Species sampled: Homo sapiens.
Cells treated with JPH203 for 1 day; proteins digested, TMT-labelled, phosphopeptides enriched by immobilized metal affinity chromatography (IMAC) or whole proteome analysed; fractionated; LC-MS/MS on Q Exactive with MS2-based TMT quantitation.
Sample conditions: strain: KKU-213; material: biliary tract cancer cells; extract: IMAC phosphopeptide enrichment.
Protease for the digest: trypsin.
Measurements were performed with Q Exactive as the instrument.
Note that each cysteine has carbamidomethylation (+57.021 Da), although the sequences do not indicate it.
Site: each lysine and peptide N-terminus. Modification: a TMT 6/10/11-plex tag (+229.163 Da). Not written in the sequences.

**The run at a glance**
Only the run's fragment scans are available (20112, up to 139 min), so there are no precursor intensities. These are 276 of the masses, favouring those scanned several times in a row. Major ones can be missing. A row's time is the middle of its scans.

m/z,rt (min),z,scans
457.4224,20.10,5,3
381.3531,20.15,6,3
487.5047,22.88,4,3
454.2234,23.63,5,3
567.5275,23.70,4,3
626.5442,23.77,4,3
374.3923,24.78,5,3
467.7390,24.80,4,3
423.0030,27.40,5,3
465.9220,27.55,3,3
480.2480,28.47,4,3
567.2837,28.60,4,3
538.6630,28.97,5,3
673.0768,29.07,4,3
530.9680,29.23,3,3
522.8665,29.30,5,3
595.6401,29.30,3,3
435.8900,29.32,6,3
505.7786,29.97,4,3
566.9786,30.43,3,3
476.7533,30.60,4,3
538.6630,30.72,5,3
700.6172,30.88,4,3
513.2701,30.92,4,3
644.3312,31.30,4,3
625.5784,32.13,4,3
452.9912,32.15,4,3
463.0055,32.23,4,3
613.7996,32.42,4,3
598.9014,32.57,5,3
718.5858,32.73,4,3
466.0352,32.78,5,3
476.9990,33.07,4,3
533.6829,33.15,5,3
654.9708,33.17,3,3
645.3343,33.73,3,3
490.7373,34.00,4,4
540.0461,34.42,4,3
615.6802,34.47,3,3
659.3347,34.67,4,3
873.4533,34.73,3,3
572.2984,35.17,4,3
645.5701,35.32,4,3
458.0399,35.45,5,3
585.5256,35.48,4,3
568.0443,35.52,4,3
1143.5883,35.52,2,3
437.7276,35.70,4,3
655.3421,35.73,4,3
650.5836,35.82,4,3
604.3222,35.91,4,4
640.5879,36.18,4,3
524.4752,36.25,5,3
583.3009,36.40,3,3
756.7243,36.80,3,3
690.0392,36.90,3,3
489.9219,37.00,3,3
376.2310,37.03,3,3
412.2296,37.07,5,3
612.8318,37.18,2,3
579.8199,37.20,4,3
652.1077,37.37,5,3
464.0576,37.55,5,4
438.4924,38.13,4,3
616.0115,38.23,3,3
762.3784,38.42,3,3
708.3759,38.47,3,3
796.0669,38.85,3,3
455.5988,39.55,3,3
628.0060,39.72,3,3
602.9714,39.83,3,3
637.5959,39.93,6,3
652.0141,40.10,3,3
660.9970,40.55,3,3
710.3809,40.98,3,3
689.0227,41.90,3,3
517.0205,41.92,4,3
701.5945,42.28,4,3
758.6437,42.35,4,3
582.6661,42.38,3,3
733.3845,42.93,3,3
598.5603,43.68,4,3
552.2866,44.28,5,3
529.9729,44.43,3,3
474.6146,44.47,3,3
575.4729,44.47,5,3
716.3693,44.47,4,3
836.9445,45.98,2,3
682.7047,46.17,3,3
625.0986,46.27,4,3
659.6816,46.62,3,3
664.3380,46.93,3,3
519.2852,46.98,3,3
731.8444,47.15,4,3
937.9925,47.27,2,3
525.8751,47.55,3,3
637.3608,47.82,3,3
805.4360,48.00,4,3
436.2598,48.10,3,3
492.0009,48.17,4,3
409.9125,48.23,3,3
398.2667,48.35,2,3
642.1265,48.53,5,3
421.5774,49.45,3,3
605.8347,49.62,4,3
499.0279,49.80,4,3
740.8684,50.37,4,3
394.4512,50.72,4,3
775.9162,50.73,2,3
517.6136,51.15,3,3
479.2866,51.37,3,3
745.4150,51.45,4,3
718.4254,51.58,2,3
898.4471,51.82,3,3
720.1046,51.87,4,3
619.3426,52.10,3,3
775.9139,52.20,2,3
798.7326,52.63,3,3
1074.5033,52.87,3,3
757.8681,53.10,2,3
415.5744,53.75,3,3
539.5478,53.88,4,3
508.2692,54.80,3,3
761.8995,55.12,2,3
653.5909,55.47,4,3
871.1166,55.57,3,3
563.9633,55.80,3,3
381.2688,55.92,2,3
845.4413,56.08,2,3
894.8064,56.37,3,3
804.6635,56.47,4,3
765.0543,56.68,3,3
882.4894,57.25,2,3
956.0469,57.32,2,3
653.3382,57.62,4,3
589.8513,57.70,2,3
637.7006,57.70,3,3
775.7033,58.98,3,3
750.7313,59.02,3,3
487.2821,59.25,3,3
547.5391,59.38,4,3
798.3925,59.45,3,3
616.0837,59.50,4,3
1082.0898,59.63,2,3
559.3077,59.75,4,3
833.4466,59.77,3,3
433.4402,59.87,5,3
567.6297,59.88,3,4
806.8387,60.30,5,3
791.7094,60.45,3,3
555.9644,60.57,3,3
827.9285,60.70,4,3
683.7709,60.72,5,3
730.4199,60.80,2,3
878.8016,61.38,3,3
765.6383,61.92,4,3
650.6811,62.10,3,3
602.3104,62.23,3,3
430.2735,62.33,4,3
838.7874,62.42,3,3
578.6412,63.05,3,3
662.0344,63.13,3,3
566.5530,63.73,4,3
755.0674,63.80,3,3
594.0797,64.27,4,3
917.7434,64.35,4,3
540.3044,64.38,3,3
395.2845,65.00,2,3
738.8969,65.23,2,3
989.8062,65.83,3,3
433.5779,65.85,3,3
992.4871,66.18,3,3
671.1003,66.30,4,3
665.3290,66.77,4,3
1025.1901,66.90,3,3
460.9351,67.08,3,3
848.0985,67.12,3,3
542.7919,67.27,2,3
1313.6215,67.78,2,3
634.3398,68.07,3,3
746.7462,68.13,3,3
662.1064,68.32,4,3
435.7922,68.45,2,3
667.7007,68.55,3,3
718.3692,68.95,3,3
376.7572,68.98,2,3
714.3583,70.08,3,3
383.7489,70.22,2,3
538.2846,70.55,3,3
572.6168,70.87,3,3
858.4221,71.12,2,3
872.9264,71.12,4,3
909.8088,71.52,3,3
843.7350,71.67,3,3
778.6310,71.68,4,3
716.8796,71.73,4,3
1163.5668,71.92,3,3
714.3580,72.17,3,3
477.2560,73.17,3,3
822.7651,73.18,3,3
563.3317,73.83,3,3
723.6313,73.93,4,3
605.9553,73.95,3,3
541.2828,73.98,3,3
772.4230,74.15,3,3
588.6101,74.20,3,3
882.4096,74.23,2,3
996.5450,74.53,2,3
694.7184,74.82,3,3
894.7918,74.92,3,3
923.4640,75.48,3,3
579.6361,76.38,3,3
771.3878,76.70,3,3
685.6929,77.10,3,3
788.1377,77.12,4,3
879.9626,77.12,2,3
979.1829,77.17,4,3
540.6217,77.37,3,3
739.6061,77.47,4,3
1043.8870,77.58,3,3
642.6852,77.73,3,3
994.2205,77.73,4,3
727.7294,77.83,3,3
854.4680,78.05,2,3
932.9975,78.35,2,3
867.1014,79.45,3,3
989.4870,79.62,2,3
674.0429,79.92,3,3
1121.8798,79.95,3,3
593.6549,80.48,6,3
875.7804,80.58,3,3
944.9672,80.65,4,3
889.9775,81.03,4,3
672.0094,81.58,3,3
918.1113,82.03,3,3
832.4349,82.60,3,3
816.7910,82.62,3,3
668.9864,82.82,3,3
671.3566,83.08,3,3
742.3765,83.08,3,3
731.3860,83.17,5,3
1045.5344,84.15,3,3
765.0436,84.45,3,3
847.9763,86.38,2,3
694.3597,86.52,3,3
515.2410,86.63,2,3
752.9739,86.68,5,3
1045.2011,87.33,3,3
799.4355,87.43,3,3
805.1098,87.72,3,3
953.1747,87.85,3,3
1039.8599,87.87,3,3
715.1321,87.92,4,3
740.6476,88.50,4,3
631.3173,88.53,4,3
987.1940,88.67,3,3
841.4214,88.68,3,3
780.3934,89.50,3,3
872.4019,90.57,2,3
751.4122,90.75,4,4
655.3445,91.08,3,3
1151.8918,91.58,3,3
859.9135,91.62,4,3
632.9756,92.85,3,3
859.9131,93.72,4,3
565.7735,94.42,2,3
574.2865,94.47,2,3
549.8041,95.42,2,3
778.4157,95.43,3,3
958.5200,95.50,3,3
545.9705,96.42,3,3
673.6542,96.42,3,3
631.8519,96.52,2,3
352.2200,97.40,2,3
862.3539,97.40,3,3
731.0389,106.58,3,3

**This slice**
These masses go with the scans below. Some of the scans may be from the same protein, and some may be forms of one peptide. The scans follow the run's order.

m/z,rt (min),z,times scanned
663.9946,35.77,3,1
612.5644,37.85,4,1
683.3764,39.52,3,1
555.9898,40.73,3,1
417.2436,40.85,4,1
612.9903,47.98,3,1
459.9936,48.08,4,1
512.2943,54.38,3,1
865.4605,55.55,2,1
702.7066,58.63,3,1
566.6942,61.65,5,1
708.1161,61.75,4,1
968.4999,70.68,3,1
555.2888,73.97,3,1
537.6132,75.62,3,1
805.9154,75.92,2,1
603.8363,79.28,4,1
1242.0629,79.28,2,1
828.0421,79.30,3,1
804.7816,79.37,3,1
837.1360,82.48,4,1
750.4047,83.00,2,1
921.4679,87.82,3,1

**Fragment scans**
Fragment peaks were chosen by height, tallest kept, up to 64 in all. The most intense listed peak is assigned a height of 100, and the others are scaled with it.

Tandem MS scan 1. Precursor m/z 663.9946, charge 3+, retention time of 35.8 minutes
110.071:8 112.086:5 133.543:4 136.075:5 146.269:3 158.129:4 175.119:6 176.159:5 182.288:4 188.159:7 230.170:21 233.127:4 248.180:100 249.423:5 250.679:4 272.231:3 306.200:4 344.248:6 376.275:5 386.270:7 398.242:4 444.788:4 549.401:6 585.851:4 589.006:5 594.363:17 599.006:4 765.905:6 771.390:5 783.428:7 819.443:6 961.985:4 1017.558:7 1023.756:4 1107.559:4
Identified fragments: none
Sequences that fit: unassigned

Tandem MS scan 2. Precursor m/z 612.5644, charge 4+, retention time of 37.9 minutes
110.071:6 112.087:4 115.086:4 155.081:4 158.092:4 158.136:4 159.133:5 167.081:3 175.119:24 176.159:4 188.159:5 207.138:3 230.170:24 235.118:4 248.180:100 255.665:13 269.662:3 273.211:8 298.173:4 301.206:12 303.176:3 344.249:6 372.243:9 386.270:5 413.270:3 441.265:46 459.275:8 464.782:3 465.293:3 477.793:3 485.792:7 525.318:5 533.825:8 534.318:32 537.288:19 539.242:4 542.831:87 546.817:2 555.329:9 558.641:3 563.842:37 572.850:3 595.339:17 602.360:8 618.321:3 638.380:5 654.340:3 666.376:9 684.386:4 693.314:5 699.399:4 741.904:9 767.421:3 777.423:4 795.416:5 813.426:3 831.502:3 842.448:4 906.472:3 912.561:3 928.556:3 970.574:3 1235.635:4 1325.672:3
Identified fragments: {"175.12": "y1 +R", "477.79": "y6++", "842.45": "y14++", "301.21": "b1 +A", "539.24": "b3 +GT(ph)", "693.31": "b5 +GP", "158.09": "y1-NH3", "741.90": "y12-NH3++", "441.27": "b3-H3PO4", "595.34": "b5-H3PO4", "666.38": "b6-H3PO4", "273.21": "a1", "112.09": "Imm-R-NH3", "230.17": "cleaved tag"}
Sequences that fit:
  AGT(ph)GPASPSANATTMKPPPR (prob. 40%)
  none of these (prob. 60%)
Protein: Contactin-2 (CNTN2, Q02246), if the peptide is right

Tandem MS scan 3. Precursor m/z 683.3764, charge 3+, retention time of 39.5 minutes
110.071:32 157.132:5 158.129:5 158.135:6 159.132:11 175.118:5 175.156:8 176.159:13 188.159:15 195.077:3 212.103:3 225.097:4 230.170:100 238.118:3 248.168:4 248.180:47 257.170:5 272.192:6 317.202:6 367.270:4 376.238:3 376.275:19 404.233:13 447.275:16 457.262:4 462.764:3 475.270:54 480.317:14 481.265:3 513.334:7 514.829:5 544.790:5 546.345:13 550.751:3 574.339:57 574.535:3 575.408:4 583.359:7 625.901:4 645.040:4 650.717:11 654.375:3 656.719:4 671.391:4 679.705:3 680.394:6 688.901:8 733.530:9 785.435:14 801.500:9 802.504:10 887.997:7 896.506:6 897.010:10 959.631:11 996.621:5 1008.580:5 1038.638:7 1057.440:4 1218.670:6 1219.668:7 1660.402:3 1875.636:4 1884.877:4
Identified fragments: {"376.28": "y1 +K", "733.53": "y2 +K", "367.27": "y2++", "959.63": "y4 +PE", "480.32": "y4++", "317.20": "b1 +S", "404.23": "b2 +S", "475.27": "b3 +A", "574.34": "b4 +V", "671.39": "b5 +P", "785.44": "b6 +N", "514.83": "y5-H3PO4++", "583.36": "y6-H3PO4++", "688.90": "y8-H3PO4++", "457.26": "b3-H2O", "544.79": "b9-H3PO4++", "376.24": "a2", "447.28": "a3", "546.35": "a4", "650.72": "precursor-H3PO4+++", "212.10": "int PN", "110.07": "Imm-H", "230.17": "cleaved tag"}
Sequences that fit:
  SSAVPNHS(ph)PEKK (prob. 99%)
Protein: ADP-ribosylation factor GTPase-activating protein 2 (ARFGAP2, Q8N6H7)

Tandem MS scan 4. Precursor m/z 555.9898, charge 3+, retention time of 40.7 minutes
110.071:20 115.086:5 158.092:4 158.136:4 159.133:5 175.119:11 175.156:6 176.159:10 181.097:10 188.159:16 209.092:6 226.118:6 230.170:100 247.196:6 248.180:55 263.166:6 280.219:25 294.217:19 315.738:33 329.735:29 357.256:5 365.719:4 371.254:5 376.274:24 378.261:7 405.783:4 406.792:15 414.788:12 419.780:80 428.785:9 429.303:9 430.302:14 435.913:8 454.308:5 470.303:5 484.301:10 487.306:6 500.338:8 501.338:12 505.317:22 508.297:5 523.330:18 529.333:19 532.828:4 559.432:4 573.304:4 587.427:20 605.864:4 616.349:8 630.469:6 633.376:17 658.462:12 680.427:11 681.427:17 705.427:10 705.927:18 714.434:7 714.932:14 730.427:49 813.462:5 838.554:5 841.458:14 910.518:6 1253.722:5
Identified fragments: {"376.27": "y1 +K", "505.32": "y2 +E", "633.38": "y3 +Q", "730.43": "y4 +P", "365.72": "y4++", "587.43": "b1 +K", "294.22": "b1++", "658.46": "b2 +A", "329.74": "b2++", "378.26": "b3++ +P", "487.31": "y2-H2O", "616.35": "y3-NH3", "813.46": "y5-H3PO4", "910.52": "y6-H3PO4", "838.55": "b4-H3PO4", "419.78": "b4-H3PO4++", "559.43": "a1", "630.47": "a2", "523.33": "precursor-H3PO4+++", "230.17": "cleaved tag"}
Sequences that fit:
  KAPT(ph)PQEK (prob. 99%)
Protein: General transcription factor IIF subunit 1 (GTF2F1, P35269)

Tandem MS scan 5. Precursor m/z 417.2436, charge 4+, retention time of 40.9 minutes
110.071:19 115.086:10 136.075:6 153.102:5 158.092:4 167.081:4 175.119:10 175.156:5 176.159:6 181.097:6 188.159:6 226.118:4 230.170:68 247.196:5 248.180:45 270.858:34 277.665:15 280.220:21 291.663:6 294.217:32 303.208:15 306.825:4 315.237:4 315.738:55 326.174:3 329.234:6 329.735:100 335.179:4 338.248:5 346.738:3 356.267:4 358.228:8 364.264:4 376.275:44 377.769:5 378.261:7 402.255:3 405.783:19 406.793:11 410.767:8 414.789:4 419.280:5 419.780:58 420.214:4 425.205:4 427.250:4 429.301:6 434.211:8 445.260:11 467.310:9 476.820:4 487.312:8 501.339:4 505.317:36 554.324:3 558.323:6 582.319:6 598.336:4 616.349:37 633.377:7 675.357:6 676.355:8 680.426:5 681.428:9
The same neutral mass as scan 4, at another charge and at about the same time. Recurring here: scan 4's b1++, b2++, b3++, y1, y2 and y3.
Identified fragments: {"376.28": "y1 +K", "505.32": "y2 +E", "633.38": "y3 +Q", "294.22": "b1++ +K", "329.74": "b2++ +A", "378.26": "b3++ +P", "616.35": "y3-NH3", "419.78": "b4-H3PO4++", "230.17": "cleaved tag"}
Sequences that fit:
  KAPT(ph)PQEK (prob. 99%)
Protein: General transcription factor IIF subunit 1 (GTF2F1, P35269)

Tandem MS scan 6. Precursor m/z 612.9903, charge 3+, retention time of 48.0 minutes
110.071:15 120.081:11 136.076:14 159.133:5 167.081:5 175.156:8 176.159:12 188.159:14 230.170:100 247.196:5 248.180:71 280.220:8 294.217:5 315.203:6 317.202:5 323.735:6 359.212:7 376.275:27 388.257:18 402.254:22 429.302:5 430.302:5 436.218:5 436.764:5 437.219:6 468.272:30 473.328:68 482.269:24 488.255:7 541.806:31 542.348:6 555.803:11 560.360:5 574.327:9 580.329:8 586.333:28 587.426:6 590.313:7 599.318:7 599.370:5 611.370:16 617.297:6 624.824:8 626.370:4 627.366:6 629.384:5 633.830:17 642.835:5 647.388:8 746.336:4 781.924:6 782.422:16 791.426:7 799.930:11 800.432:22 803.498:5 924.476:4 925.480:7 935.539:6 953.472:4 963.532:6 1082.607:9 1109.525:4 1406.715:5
Identified fragments: {"376.28": "y1 +K", "473.33": "y2 +P", "560.36": "y3 +S", "587.43": "b1 +K", "294.22": "b1++", "803.50": "b3 +SE", "402.25": "b3++", "963.53": "b4 +C", "482.27": "b4++", "555.80": "b5++ +F", "542.35": "y3-H2O", "629.38": "y4-H3PO4", "590.31": "b6-H3PO4++", "633.83": "b7-H3PO4++", "935.54": "a4", "580.33": "precursor-H3PO4+++", "120.08": "Imm-F", "230.17": "cleaved tag"}
Sequences that fit:
  KSECFS(ph)SPK (prob. 70%)
  KSECFSS(ph)PK (prob. 30%)
Same sequence; the site is what is uncertain.
Protein: ORC ubiquitin ligase 1 (OBI1, Q5W0B1)

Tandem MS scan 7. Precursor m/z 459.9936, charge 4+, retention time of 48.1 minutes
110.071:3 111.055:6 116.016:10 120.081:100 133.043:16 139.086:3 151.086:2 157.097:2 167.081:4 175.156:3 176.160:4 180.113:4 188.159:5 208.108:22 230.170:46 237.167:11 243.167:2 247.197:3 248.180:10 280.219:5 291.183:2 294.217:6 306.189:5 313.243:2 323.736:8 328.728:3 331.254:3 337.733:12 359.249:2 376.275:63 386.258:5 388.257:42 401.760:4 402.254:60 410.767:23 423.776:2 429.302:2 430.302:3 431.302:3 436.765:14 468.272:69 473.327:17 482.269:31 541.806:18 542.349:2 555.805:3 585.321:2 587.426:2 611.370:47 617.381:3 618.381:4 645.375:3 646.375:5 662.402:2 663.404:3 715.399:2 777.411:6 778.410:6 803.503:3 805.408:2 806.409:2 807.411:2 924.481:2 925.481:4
Identified fragments: {"376.28": "y1 +K", "473.33": "y2 +P", "237.17": "y2++", "587.43": "b1 +K", "294.22": "b1++", "337.73": "b2++ +S", "803.50": "b3 +E", "402.25": "b3++", "482.27": "b4++ +C", "555.81": "b5++ +F", "359.25": "y1-NH3", "542.35": "y3-H3PO4", "328.73": "b2-H2O++", "120.08": "Imm-F", "133.04": "Imm-C(cam)", "230.17": "cleaved tag"}
Sequences that fit:
  KSECFSS(ph)PK (prob. 75%)
  KSECFS(ph)SPK (prob. 25%)
Same sequence; the site is what is uncertain.
Protein: ORC ubiquitin ligase 1 (OBI1, Q5W0B1)

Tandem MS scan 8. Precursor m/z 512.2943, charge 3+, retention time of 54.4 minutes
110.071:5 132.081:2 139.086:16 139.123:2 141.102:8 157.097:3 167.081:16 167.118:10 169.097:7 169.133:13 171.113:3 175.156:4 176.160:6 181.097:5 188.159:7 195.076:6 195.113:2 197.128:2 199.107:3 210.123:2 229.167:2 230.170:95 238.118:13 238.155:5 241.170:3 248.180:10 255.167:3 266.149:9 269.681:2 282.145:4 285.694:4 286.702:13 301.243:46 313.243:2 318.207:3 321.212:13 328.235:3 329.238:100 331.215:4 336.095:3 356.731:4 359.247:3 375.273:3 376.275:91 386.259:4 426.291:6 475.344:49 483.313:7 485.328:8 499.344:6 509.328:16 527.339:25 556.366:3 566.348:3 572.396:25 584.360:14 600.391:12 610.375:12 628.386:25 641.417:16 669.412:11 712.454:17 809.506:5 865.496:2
Identified fragments: {"376.28": "y1 +K", "475.34": "y2 +V", "572.40": "y3 +P", "286.70": "y3++", "329.24": "b1 +V", "426.29": "b2 +P", "527.34": "b3 +T", "628.39": "b4 +T", "359.25": "y1-NH3", "641.42": "y4-H3PO4", "321.21": "y4-H3PO4++", "712.45": "y5-H3PO4", "356.73": "y5-H3PO4++", "809.51": "y6-H3PO4", "509.33": "b3-H2O", "610.38": "b4-H2O", "865.50": "b7-H3PO4", "301.24": "a1", "499.34": "a3", "600.39": "a4", "141.10": "int PA-CO", "169.10": "int PA", "169.13": "int PV-CO", "171.11": "int PT-CO", "181.10": "int PT-H2O", "197.13": "int PV", "199.11": "int PT", "336.10": "int PAS(ph)", "230.17": "cleaved tag"}
Sequences that fit:
  VPTTPAS(ph)PVK (prob. 99%)
Protein: Protein Jade-1 (JADE1, Q6IE81)

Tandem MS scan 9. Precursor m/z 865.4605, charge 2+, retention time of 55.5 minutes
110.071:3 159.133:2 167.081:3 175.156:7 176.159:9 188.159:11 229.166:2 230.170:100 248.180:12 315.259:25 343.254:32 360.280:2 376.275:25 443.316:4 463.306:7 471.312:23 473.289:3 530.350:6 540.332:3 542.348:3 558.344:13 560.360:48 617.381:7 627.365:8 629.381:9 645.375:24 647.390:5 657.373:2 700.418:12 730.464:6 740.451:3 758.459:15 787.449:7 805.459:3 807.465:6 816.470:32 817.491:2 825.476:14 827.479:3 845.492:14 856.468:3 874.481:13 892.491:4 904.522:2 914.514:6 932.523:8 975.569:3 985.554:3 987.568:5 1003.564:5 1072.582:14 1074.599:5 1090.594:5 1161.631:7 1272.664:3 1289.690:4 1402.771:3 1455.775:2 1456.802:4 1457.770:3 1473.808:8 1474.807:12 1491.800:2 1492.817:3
Identified fragments: {"376.28": "y1 +K", "463.31": "y2 +S", "560.36": "y3 +P", "343.25": "b1 +I", "471.31": "b2 +Q", "558.34": "b3 +S", "645.38": "b4 +S", "758.46": "b5 +L", "845.49": "b6 +S", "932.52": "b7 +S", "1003.56": "b8 +A", "542.35": "y3-H2O", "629.38": "y4-H3PO4", "700.42": "y5-H3PO4", "787.45": "y6-H3PO4", "874.48": "y7-H3PO4", "987.57": "y8-H3PO4", "1074.60": "y9-H3PO4", "1161.63": "y10-H3PO4", "1289.69": "y11-H3PO4", "540.33": "b3-H2O", "627.37": "b4-H2O", "740.45": "b5-H2O", "827.48": "b6-H2O", "914.51": "b7-H2O", "985.55": "b8-H2O", "1072.58": "b9-H3PO4", "315.26": "a1", "443.32": "a2", "530.35": "a3", "617.38": "a4", "730.46": "a5", "817.49": "a6", "975.57": "a8", "816.47": "precursor-H3PO4++", "230.17": "cleaved tag"}
Sequences that fit:
  IQSSLSSAS(ph)PSK (prob. 99%)
Protein: ORC ubiquitin ligase 1 (OBI1, Q5W0B1)

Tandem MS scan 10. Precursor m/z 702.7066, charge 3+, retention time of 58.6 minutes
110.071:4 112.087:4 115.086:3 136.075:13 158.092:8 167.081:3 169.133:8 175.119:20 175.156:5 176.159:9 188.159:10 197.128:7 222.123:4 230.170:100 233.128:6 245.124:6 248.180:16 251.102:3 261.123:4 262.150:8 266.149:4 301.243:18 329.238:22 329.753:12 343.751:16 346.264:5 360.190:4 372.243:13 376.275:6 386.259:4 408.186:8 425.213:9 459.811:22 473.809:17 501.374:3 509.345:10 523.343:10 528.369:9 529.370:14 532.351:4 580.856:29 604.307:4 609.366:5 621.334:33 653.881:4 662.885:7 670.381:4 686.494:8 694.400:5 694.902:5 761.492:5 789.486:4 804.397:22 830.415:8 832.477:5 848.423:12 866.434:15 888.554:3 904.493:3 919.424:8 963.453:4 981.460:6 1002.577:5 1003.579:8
Identified fragments: {"175.12": "y1 +R", "262.15": "y2 +S", "425.21": "y3 +Y", "621.33": "y5 +PV", "329.24": "b1 +V", "686.49": "b2 +K", "343.75": "b2++", "473.81": "b4++ +PY", "523.34": "b5++ +V", "580.86": "b6++ +N(deam)", "609.37": "b7++ +G", "158.09": "y1-NH3", "245.12": "y2-NH3", "408.19": "y3-NH3", "604.31": "y5-NH3", "848.42": "y8-H3PO4", "963.45": "y9-H3PO4", "694.40": "b9-H3PO4++", "301.24": "a1", "360.19": "int PYV", "112.09": "Imm-R-NH3", "136.08": "Imm-Y", "230.17": "cleaved tag", "694.90": "b9-H3PO4++ isotope"}
Sequences that fit:
  VKPYVN(deam)GT(ph)SPVYSR (prob. 90%)
Protein: Inhibitor of Bruton tyrosine kinase (IBTK, Q9P2D0)

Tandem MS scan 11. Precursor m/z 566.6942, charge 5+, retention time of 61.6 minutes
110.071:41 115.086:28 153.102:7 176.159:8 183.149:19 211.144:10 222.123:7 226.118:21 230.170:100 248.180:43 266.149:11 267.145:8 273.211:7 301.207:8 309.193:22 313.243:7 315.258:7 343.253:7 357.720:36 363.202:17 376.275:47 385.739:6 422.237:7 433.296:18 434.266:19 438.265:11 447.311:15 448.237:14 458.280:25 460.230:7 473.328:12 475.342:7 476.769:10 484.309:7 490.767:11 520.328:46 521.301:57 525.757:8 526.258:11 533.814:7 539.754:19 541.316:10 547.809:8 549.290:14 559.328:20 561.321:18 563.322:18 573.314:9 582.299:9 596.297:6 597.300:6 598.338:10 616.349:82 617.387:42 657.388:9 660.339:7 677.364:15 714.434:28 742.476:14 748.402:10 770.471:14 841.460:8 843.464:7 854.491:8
Identified fragments: {"376.28": "y1 +K", "433.30": "y2 +G", "520.33": "y3 +S", "309.19": "y4++ +P", "714.43": "y5 +P", "357.72": "y5++", "343.25": "b1 +L", "458.28": "b2 +D", "559.33": "b3 +T", "616.35": "b4 +G", "841.46": "b6 +PQ", "541.32": "b3-H2O", "598.34": "b4-H2O", "315.26": "a1", "230.17": "cleaved tag"}
Sequences that fit:
  LDTGPQS(ph)LSGKST(ph)PQPPSGK (prob. 30%)
  LDTGPQSLSGKS(ph)T(ph)PQPPSGK (prob. 20%)
  LDTGPQSLS(ph)GKST(ph)PQPPSGK (prob. 20%)
  LDTGPQS(ph)LS(ph)GKSTPQPPSGK (prob. 10%)
  none of these (prob. 20%)
Same sequence; the site is what is uncertain.
Protein: General transcription factor IIF subunit 1 (GTF2F1, P35269)

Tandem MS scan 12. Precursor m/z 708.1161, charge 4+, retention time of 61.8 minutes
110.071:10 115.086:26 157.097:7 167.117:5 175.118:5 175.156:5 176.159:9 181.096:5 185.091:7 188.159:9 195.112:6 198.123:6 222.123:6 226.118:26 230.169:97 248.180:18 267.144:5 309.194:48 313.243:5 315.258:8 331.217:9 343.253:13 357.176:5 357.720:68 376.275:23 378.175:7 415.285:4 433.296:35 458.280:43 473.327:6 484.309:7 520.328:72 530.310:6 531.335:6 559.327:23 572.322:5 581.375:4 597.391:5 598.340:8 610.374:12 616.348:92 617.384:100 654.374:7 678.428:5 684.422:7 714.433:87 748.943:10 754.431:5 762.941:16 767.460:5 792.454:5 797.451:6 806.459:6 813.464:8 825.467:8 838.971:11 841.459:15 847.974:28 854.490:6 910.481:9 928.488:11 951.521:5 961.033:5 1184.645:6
Identified fragments: {"376.28": "y1 +K", "433.30": "y2 +G", "520.33": "y3 +S", "617.38": "y4 +P", "309.19": "y4++", "714.43": "y5 +P", "357.72": "y5++", "343.25": "b1 +L", "458.28": "b2 +D", "559.33": "b3 +T", "616.35": "b4 +G", "841.46": "b6 +PQ", "928.49": "b7 +S", "415.29": "y2-H2O", "825.47": "y6-NH3", "598.34": "b4-H2O", "910.48": "b7-H2O", "762.94": "b11-H3PO4++", "806.46": "b12-H3PO4++", "315.26": "a1", "531.34": "a3", "813.46": "a6", "157.10": "int PS-CO", "167.12": "int PP-CO", "185.09": "int PS", "195.11": "int PP", "198.12": "int PQ-CO", "226.12": "int PQ", "230.17": "cleaved tag"}
Sequences that fit:
  LDTGPQSLS(ph)GKST(ph)PQPPSGK (prob. 75%)
  LDTGPQSLS(ph)GKS(ph)TPQPPSGK (prob. 10%)
  LDTGPQSLSGKS(ph)T(ph)PQPPSGK (prob. 10%)
  LDTGPQS(ph)LSGKST(ph)PQPPSGK (prob. 5%)
Same sequence; the site is what is uncertain.
Protein: General transcription factor IIF subunit 1 (GTF2F1, P35269)

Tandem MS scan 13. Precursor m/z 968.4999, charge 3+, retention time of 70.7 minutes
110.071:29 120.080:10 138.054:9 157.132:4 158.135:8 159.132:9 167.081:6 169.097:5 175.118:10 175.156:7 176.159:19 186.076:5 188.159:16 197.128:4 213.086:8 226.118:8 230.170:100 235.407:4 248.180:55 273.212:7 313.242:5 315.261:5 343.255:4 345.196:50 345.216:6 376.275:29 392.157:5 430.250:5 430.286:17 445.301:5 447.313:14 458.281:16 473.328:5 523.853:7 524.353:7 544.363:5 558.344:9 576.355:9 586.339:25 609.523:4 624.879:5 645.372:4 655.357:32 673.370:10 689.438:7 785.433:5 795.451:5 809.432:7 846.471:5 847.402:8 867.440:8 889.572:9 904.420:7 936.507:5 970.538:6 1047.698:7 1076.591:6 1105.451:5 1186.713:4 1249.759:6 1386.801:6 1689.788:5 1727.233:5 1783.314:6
Identified fragments: {"376.28": "y1 +K", "447.31": "y2 +A", "576.36": "y3 +E", "689.44": "y4 +I", "523.85": "y5++ +K", "624.88": "y7++ +SD", "795.45": "y10++ +GFH", "345.20": "b1 +D", "458.28": "b2 +L", "586.34": "b3 +Q", "655.36": "b4-H3PO4", "867.44": "b6-H3PO4", "430.29": "a2", "558.34": "a3", "110.07": "Imm-H", "120.08": "Imm-F", "230.17": "cleaved tag", "524.35": "y5++ isotope"}
Sequences that fit:
  DLQS(ph)PDFTTGFHSDKIEAK (prob. 70%)
  DLQSPDFT(ph)TGFHSDKIEAK (prob. 15%)
  DLQSPDFTT(ph)GFHSDKIEAK (prob. 10%)
Same sequence; the site is what is uncertain.
Protein: Inhibitor of Bruton tyrosine kinase (IBTK, Q9P2D0)

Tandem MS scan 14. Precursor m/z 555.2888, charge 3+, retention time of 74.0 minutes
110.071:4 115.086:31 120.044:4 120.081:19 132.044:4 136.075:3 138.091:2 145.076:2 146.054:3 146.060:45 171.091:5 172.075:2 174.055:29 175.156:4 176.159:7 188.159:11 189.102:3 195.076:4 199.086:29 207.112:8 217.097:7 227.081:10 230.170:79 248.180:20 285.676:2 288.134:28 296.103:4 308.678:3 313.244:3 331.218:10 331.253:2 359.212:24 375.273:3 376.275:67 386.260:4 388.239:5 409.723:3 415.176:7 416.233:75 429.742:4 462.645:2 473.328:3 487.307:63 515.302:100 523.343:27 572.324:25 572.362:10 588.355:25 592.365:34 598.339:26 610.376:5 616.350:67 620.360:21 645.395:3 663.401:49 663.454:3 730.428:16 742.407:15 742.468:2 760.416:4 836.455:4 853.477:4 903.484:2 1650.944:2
Identified fragments: none
Sequences that fit: unassigned

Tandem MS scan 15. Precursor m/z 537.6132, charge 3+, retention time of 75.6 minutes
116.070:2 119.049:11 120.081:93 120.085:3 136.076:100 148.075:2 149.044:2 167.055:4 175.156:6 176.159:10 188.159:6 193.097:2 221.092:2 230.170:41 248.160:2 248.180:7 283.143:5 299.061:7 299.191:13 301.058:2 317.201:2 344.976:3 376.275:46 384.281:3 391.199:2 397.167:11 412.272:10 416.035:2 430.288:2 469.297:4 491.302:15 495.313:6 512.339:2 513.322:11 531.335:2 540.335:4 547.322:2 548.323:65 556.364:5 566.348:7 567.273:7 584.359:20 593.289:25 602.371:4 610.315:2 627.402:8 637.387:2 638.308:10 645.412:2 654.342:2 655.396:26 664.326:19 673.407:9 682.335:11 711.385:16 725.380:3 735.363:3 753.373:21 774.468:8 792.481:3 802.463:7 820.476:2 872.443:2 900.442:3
Identified fragments: {"376.28": "y1 +K", "491.30": "y2 +D", "548.32": "y3 +G", "711.39": "y4 +Y", "397.17": "b1 +S(ph)", "682.34": "b4 +LTA", "753.37": "b5 +A", "900.44": "b6 +F", "412.27": "b2-H3PO4", "513.32": "b3-H3PO4", "593.29": "b3-H2O", "584.36": "b4-H3PO4", "664.33": "b4-H2O", "655.40": "b5-H3PO4", "735.36": "b5-H2O", "802.46": "b6-H3PO4", "654.34": "a4", "725.38": "a5", "872.44": "a6", "193.10": "int YG-CO", "221.09": "int YG", "391.20": "int TAAF", "120.08": "Imm-F", "136.08": "Imm-Y", "230.17": "cleaved tag"}
Sequences that fit:
  S(ph)LTAAFYGDK (prob. 95%)
  SLT(ph)AAFYGDK (prob. 5%)
Same sequence; the site is what is uncertain.
Protein: Bridge-like lipid transfer protein family member 1 (BLTP1, Q2LD37)

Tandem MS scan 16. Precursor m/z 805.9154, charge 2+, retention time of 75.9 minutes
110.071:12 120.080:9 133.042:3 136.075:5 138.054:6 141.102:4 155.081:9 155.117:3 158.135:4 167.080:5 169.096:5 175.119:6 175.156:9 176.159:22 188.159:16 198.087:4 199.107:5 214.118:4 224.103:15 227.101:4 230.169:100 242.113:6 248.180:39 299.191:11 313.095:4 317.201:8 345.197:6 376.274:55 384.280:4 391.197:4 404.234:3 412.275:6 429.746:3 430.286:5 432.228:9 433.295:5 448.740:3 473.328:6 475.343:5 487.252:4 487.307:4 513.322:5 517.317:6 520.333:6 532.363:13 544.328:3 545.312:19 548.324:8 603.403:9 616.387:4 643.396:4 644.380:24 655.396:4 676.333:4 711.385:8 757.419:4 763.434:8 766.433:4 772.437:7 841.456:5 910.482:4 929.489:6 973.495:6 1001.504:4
Same neutral mass as scan 15, at another charge and at about the same time. A modification may sit on another residue here, which would move the fragments between the two sites. Recurring here: scan 15's y1, y3 and y4.
Identified fragments: {"376.27": "y1 +K", "548.32": "y3 +GD", "711.39": "y4 +Y", "929.49": "y6 +AF", "317.20": "b1 +S", "430.29": "b2 +L", "412.28": "b2-H2O", "513.32": "b3-H3PO4", "655.40": "b5-H3PO4", "120.08": "Imm-F", "136.08": "Imm-Y", "230.17": "cleaved tag"}
Sequences that fit:
  SLT(ph)AAFYGDK (prob. 98%)
Protein: Bridge-like lipid transfer protein family member 1 (BLTP1, Q2LD37)

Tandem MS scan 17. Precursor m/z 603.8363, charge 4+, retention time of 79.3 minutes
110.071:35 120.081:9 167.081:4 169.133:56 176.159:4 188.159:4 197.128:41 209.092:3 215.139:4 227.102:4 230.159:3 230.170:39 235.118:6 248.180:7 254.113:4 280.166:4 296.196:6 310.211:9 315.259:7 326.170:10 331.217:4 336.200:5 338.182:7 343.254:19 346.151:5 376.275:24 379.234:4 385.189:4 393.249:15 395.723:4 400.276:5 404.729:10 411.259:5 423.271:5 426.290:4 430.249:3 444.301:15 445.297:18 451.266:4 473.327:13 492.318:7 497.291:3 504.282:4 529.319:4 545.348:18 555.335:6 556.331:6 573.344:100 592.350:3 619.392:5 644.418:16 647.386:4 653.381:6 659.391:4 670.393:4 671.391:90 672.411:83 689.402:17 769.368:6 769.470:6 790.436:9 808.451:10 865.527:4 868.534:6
Identified fragments: {"376.28": "y1 +K", "769.37": "y4 +PES(ph)", "385.19": "y4++", "343.25": "b1 +L", "444.30": "b2 +T", "573.34": "b3 +E", "672.41": "b4 +V", "769.47": "b5 +P", "868.53": "b6 +V", "445.30": "y2-H3PO4", "671.39": "y4-H3PO4", "336.20": "y4-H3PO4++", "808.45": "y5-H3PO4", "404.73": "y5-H3PO4++", "659.39": "y10-H3PO4++", "426.29": "b2-H2O", "555.34": "b3-H2O", "315.26": "a1", "545.35": "a3", "644.42": "a4", "169.13": "int VP-CO", "197.13": "int VP", "209.09": "int EP-H2O", "215.14": "int LT", "227.10": "int EP", "235.12": "int HP", "296.20": "int VPV", "310.21": "int PVL", "326.17": "int EVP", "338.18": "int TVH", "411.26": "int PVLT", "451.27": "int LTVH", "647.39": "int PVLTVH", "110.07": "Imm-H", "230.17": "cleaved tag"}
Sequences that fit:
  LTEVPVEPVLTVHPES(ph)K (prob. 99%)
Protein: Pinin (PNN, Q9H307)

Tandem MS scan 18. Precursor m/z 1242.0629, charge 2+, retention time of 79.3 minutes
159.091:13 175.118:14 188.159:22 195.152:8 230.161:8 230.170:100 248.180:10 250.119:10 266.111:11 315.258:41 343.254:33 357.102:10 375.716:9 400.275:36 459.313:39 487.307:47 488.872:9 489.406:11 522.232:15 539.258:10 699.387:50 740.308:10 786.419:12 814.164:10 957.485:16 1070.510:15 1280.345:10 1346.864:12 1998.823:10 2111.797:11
Identified fragments: {"175.12": "y1 +R", "539.26": "y4 +NYS", "1070.51": "y8", "343.25": "b1 +L", "400.28": "b2 +G", "487.31": "b3 +S", "699.39": "b5 +PD", "786.42": "b6 +S", "522.23": "y4-NH3", "315.26": "a1", "459.31": "a3", "159.09": "Imm-W", "230.17": "cleaved tag"}
Sequences that fit:
  LGSPDSTSPSSS(ph)PTFWNYSR as its M+1 isotope (prob. 40%)
  LGSPDSTS(ph)PSSSPTFWNYSR as its M+1 isotope (prob. 20%)
  LGSPDST(ph)SPSSSPTFWNYSR as its M+1 isotope (prob. 10%)
  LGSPDSTSPSS(ph)SPTFWNYSR as its M+1 isotope (prob. 5%)
  none of these (prob. 25%)
Same sequence; the site is what is uncertain.
Protein: Transmembrane protein 209 (TMEM209, Q96SK2), if the peptide is right

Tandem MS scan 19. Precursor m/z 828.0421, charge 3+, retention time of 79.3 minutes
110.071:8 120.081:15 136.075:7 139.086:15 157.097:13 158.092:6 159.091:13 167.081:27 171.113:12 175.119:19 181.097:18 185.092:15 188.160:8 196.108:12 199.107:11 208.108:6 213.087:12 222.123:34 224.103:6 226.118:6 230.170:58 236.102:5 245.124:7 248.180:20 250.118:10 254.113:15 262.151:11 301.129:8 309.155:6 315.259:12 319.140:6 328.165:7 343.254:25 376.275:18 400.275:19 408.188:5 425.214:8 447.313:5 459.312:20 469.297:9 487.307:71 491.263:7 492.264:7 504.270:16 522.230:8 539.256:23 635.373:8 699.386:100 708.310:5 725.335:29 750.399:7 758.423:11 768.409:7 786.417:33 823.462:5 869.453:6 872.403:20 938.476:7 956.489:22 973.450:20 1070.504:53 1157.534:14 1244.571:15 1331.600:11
Identified fragments: {"175.12": "y1 +R", "262.15": "y2 +S", "425.21": "y3 +Y", "539.26": "y4 +N", "725.34": "y5 +W", "872.40": "y6 +F", "973.45": "y7 +T", "1070.50": "y8 +P", "1157.53": "y9 +S", "1244.57": "y10 +S", "1331.60": "y11 +S", "343.25": "b1 +L", "400.28": "b2 +G", "487.31": "b3 +S", "699.39": "b5 +PD", "786.42": "b6 +S", "158.09": "y1-NH3", "245.12": "y2-NH3", "408.19": "y3-NH3", "522.23": "y4-NH3", "708.31": "y5-NH3", "469.30": "b3-H2O", "768.41": "b6-H2O", "869.45": "b7-H2O", "956.49": "b8-H3PO4", "315.26": "a1", "459.31": "a3", "758.42": "a6", "157.10": "int SP-CO", "167.08": "int SP-H2O", "171.11": "int PT-CO", "181.10": "int PT-H2O", "185.09": "int SP", "199.11": "int PT", "213.09": "int PD", "301.13": "int WN", "120.08": "Imm-F", "136.08": "Imm-Y", "159.09": "Imm-W", "230.17": "cleaved tag"}
Sequences that fit:
  LGSPDSTS(ph)PSSSPTFWNYSR (prob. 75%)
  LGSPDST(ph)SPSSSPTFWNYSR (prob. 20%)
Same sequence; the site is what is uncertain.
Protein: Transmembrane protein 209 (TMEM209, Q96SK2)

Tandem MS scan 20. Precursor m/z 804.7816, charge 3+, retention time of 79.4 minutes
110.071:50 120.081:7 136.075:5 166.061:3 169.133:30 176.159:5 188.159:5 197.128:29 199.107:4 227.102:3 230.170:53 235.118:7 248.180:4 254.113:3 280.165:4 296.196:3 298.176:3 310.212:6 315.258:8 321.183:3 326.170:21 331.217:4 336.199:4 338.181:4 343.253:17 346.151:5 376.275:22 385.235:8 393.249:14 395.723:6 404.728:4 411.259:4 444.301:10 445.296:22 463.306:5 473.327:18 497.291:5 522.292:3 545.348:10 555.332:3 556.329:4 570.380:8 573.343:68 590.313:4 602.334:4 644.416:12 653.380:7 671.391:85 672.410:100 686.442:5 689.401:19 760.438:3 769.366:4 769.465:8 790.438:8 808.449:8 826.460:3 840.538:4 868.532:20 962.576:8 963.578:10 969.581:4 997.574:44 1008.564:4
The same neutral mass as scan 17, at another charge and at about the same time. Shared peaks include that scan's b1, b2, b3, b4, b5, b6, y1 and y4.
Identified fragments: {"376.28": "y1 +K", "769.37": "y4 +PES(ph)", "343.25": "b1 +L", "444.30": "b2 +T", "573.34": "b3 +E", "672.41": "b4 +V", "769.47": "b5 +P", "868.53": "b6 +V", "997.57": "b7 +E", "445.30": "y2-H3PO4", "671.39": "y4-H3PO4", "336.20": "y4-H3PO4++", "808.45": "y5-H3PO4", "404.73": "y5-H3PO4++", "1008.56": "y7-H3PO4", "555.33": "b3-H2O", "315.26": "a1", "545.35": "a3", "644.42": "a4", "840.54": "a6", "969.58": "a7", "169.13": "int VP-CO", "197.13": "int VP", "199.11": "int EP-CO", "227.10": "int EP", "235.12": "int HP", "296.20": "int VPV", "310.21": "int PVL", "326.17": "int EVP", "338.18": "int TVH", "411.26": "int PVLT", "522.29": "int PVEPV", "110.07": "Imm-H", "230.17": "cleaved tag"}
Sequences that fit:
  LTEVPVEPVLTVHPES(ph)K (prob. 95%)
Protein: Pinin (PNN, Q9H307)

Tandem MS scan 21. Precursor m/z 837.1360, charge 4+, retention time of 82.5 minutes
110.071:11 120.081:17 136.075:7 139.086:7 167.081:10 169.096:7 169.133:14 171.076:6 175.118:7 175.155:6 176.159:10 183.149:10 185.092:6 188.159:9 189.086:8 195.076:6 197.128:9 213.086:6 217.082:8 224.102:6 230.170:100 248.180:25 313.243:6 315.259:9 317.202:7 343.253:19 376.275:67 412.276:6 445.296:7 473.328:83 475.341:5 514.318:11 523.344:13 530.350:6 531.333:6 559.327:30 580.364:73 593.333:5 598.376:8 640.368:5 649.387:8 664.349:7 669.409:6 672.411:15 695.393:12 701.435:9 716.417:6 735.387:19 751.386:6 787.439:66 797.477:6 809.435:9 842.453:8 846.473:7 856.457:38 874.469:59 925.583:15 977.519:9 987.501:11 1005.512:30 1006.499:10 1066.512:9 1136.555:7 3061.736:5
Identified fragments: {"376.28": "y1 +K", "523.34": "y2 +F", "580.36": "y3 +G", "695.39": "y4 +N(deam)", "809.44": "y5 +N", "1066.51": "y7 +PC", "343.25": "b1 +I", "559.33": "b3 +SE", "672.41": "b4 +L", "787.44": "b5 +D", "874.47": "b6 +S", "1005.51": "b7 +M", "1136.56": "b8 +M", "412.28": "b2-H2O", "987.50": "b7-H2O", "315.26": "a1", "531.33": "a3", "846.47": "a6", "977.52": "a7", "167.08": "int SP-H2O", "185.09": "int SP", "189.09": "int SE-CO", "217.08": "int SE", "445.30": "int SK", "120.08": "Imm-F", "230.17": "cleaved tag"}
Sequences that fit:
  ISELDSMMS(ph)ESDNSKSPCNN(deam)GFK (prob. 90%)
Protein: ORC ubiquitin ligase 1 (OBI1, Q5W0B1)

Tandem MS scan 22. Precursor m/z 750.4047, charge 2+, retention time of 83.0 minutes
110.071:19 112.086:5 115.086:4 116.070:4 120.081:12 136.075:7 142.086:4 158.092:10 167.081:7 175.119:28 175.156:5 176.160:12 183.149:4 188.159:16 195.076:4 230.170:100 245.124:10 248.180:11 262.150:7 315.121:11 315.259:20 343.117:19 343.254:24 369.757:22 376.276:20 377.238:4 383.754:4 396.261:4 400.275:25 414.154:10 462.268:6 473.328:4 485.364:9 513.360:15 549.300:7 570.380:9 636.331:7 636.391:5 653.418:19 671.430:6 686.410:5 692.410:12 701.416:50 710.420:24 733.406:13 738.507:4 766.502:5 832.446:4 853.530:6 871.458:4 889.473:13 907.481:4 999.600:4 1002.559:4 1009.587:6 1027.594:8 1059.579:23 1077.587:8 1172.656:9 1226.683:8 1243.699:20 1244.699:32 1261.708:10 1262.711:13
Identified fragments: {"175.12": "y1 +R", "262.15": "y2 +S", "462.27": "y4 +SL", "549.30": "y5 +S", "636.33": "y6 +S", "343.25": "b1 +L", "400.28": "b2 +G", "513.36": "b3 +L", "570.38": "b4 +G", "158.09": "y1-NH3", "245.12": "y2-NH3", "832.45": "y8-H3PO4", "889.47": "y9-H3PO4", "1002.56": "y10-H3PO4", "1059.58": "y11-H3PO4", "653.42": "b5-H3PO4", "766.50": "b6-H3PO4", "853.53": "b7-H3PO4", "1027.59": "b9-H3PO4", "315.26": "a1", "485.36": "a3", "701.42": "precursor-H3PO4++", "112.09": "Imm-R-NH3", "230.17": "cleaved tag"}
Sequences that fit:
  LGLGT(ph)LSSSLSR (prob. 85%)
  LGLGTLS(ph)SSLSR (prob. 15%)
Same sequence; the site is what is uncertain.
Protein: Myotubularin-related protein 5 (SBF1, O95248)

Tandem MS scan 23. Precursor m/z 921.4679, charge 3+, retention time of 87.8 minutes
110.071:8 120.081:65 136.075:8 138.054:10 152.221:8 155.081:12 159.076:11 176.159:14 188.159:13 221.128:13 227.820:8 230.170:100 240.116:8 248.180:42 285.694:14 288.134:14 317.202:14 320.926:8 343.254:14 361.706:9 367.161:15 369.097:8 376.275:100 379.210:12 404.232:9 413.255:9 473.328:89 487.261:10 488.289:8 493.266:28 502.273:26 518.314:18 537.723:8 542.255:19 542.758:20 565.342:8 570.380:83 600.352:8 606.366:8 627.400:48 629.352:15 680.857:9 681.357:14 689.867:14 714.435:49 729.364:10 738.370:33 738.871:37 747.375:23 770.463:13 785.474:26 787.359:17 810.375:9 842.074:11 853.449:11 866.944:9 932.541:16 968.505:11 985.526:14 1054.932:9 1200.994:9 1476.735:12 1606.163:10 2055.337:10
Identified fragments: {"376.28": "y1 +K", "473.33": "y2 +P", "570.38": "y3 +P", "285.69": "y3++", "627.40": "y4 +G", "714.44": "y5 +S", "785.47": "y6 +A", "932.54": "y7 +F", "317.20": "b1 +S", "404.23": "b2 +S", "542.26": "b7++", "787.36": "b11++", "629.35": "b4-H3PO4", "379.21": "b5-H3PO4++", "985.53": "b7-H3PO4", "493.27": "b7-H3PO4++", "680.86": "b10-H3PO4++", "738.37": "b11-H3PO4++", "866.94": "b14-H3PO4++", "155.08": "int GP", "159.08": "int GT", "120.08": "Imm-F", "230.17": "cleaved tag", "542.76": "b7++ isotope", "681.36": "b10-H3PO4++ isotope", "738.87": "b11-H3PO4++ isotope"}
Sequences that fit:
  SSRS(ph)QLDLFDDVGTFASGPPK (prob. 90%)
  SS(ph)RSQLDLFDDVGTFASGPPK (prob. 5%)
Same sequence; the site is what is uncertain.
Protein: ADP-ribosylation factor GTPase-activating protein 2 (ARFGAP2, Q8N6H7)

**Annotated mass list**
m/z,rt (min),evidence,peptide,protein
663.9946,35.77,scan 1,unknown,-
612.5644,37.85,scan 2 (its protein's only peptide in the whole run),AGT(ph)GPASPSANATTMKPPPR (only a guess),"CNTN2, if the peptide is right (rests on one peptide)"
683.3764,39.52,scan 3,SSAVPNHS(ph)PEKK,ARFGAP2
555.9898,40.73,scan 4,KAPT(ph)PQEK,GTF2F1
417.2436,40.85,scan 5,KAPT(ph)PQEK,GTF2F1
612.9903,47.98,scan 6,KSECFS(ph)SPK (site uncertain),OBI1
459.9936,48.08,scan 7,KSECFSS(ph)PK (site uncertain),OBI1
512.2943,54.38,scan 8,VPTTPAS(ph)PVK,JADE1
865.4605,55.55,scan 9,IQSSLSSAS(ph)PSK,OBI1
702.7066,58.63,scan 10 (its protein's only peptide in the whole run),VKPYVN(deam)GT(ph)SPVYSR,IBTK (rests on one peptide)
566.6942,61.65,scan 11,LDTGPQS(ph)LSGKST(ph)PQPPSGK (site uncertain),GTF2F1
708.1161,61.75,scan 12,LDTGPQSLS(ph)GKST(ph)PQPPSGK (site uncertain),GTF2F1
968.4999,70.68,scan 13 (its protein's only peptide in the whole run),DLQS(ph)PDFTTGFHSDKIEAK (site uncertain),IBTK (rests on one peptide)
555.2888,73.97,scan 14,unknown,-
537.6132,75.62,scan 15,S(ph)LTAAFYGDK (site uncertain),BLTP1
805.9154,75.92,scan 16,SLT(ph)AAFYGDK,BLTP1
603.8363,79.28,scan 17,LTEVPVEPVLTVHPES(ph)K,PNN
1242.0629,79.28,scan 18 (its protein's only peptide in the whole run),LGSPDSTSPSSS(ph)PTFWNYSR as its M+1 isotope (only a guess),"TMEM209, if the peptide is right (rests on one peptide)"
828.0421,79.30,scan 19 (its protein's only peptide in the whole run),LGSPDSTS(ph)PSSSPTFWNYSR (site uncertain),TMEM209 (rests on one peptide)
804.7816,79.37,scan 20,LTEVPVEPVLTVHPES(ph)K,PNN
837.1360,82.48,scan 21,ISELDSMMS(ph)ESDNSKSPCNN(deam)GFK,OBI1
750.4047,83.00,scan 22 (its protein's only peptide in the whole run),LGLGT(ph)LSSSLSR (site uncertain),SBF1 (rests on one peptide)
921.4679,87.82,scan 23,SSRS(ph)QLDLFDDVGTFASGPPK (site uncertain),ARFGAP2

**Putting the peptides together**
- Scans 3 and 23: 2 peptides of ADP-ribosylation factor GTPase-activating protein 2 (ARFGAP2, Q8N6H7). These scans cover residues 139-150 and 337-357 of its 521 residues.
- Scans 4, 5, 11 and 12: 2 peptides of General transcription factor IIF subunit 1 (GTF2F1, P35269). These scans cover residues 328-335 and 425-444 of its 517 residues.
- Scans 6, 7, 9 and 21: 3 peptides of ORC ubiquitin ligase 1 (OBI1, Q5W0B1). These scans cover residues 455-463, 538-560 and 711-722 of its 726 residues.
- Scans 10 and 13: 2 peptides of Inhibitor of Bruton tyrosine kinase (IBTK, Q9P2D0). These scans cover residues 1042-1074 of its 1353 residues.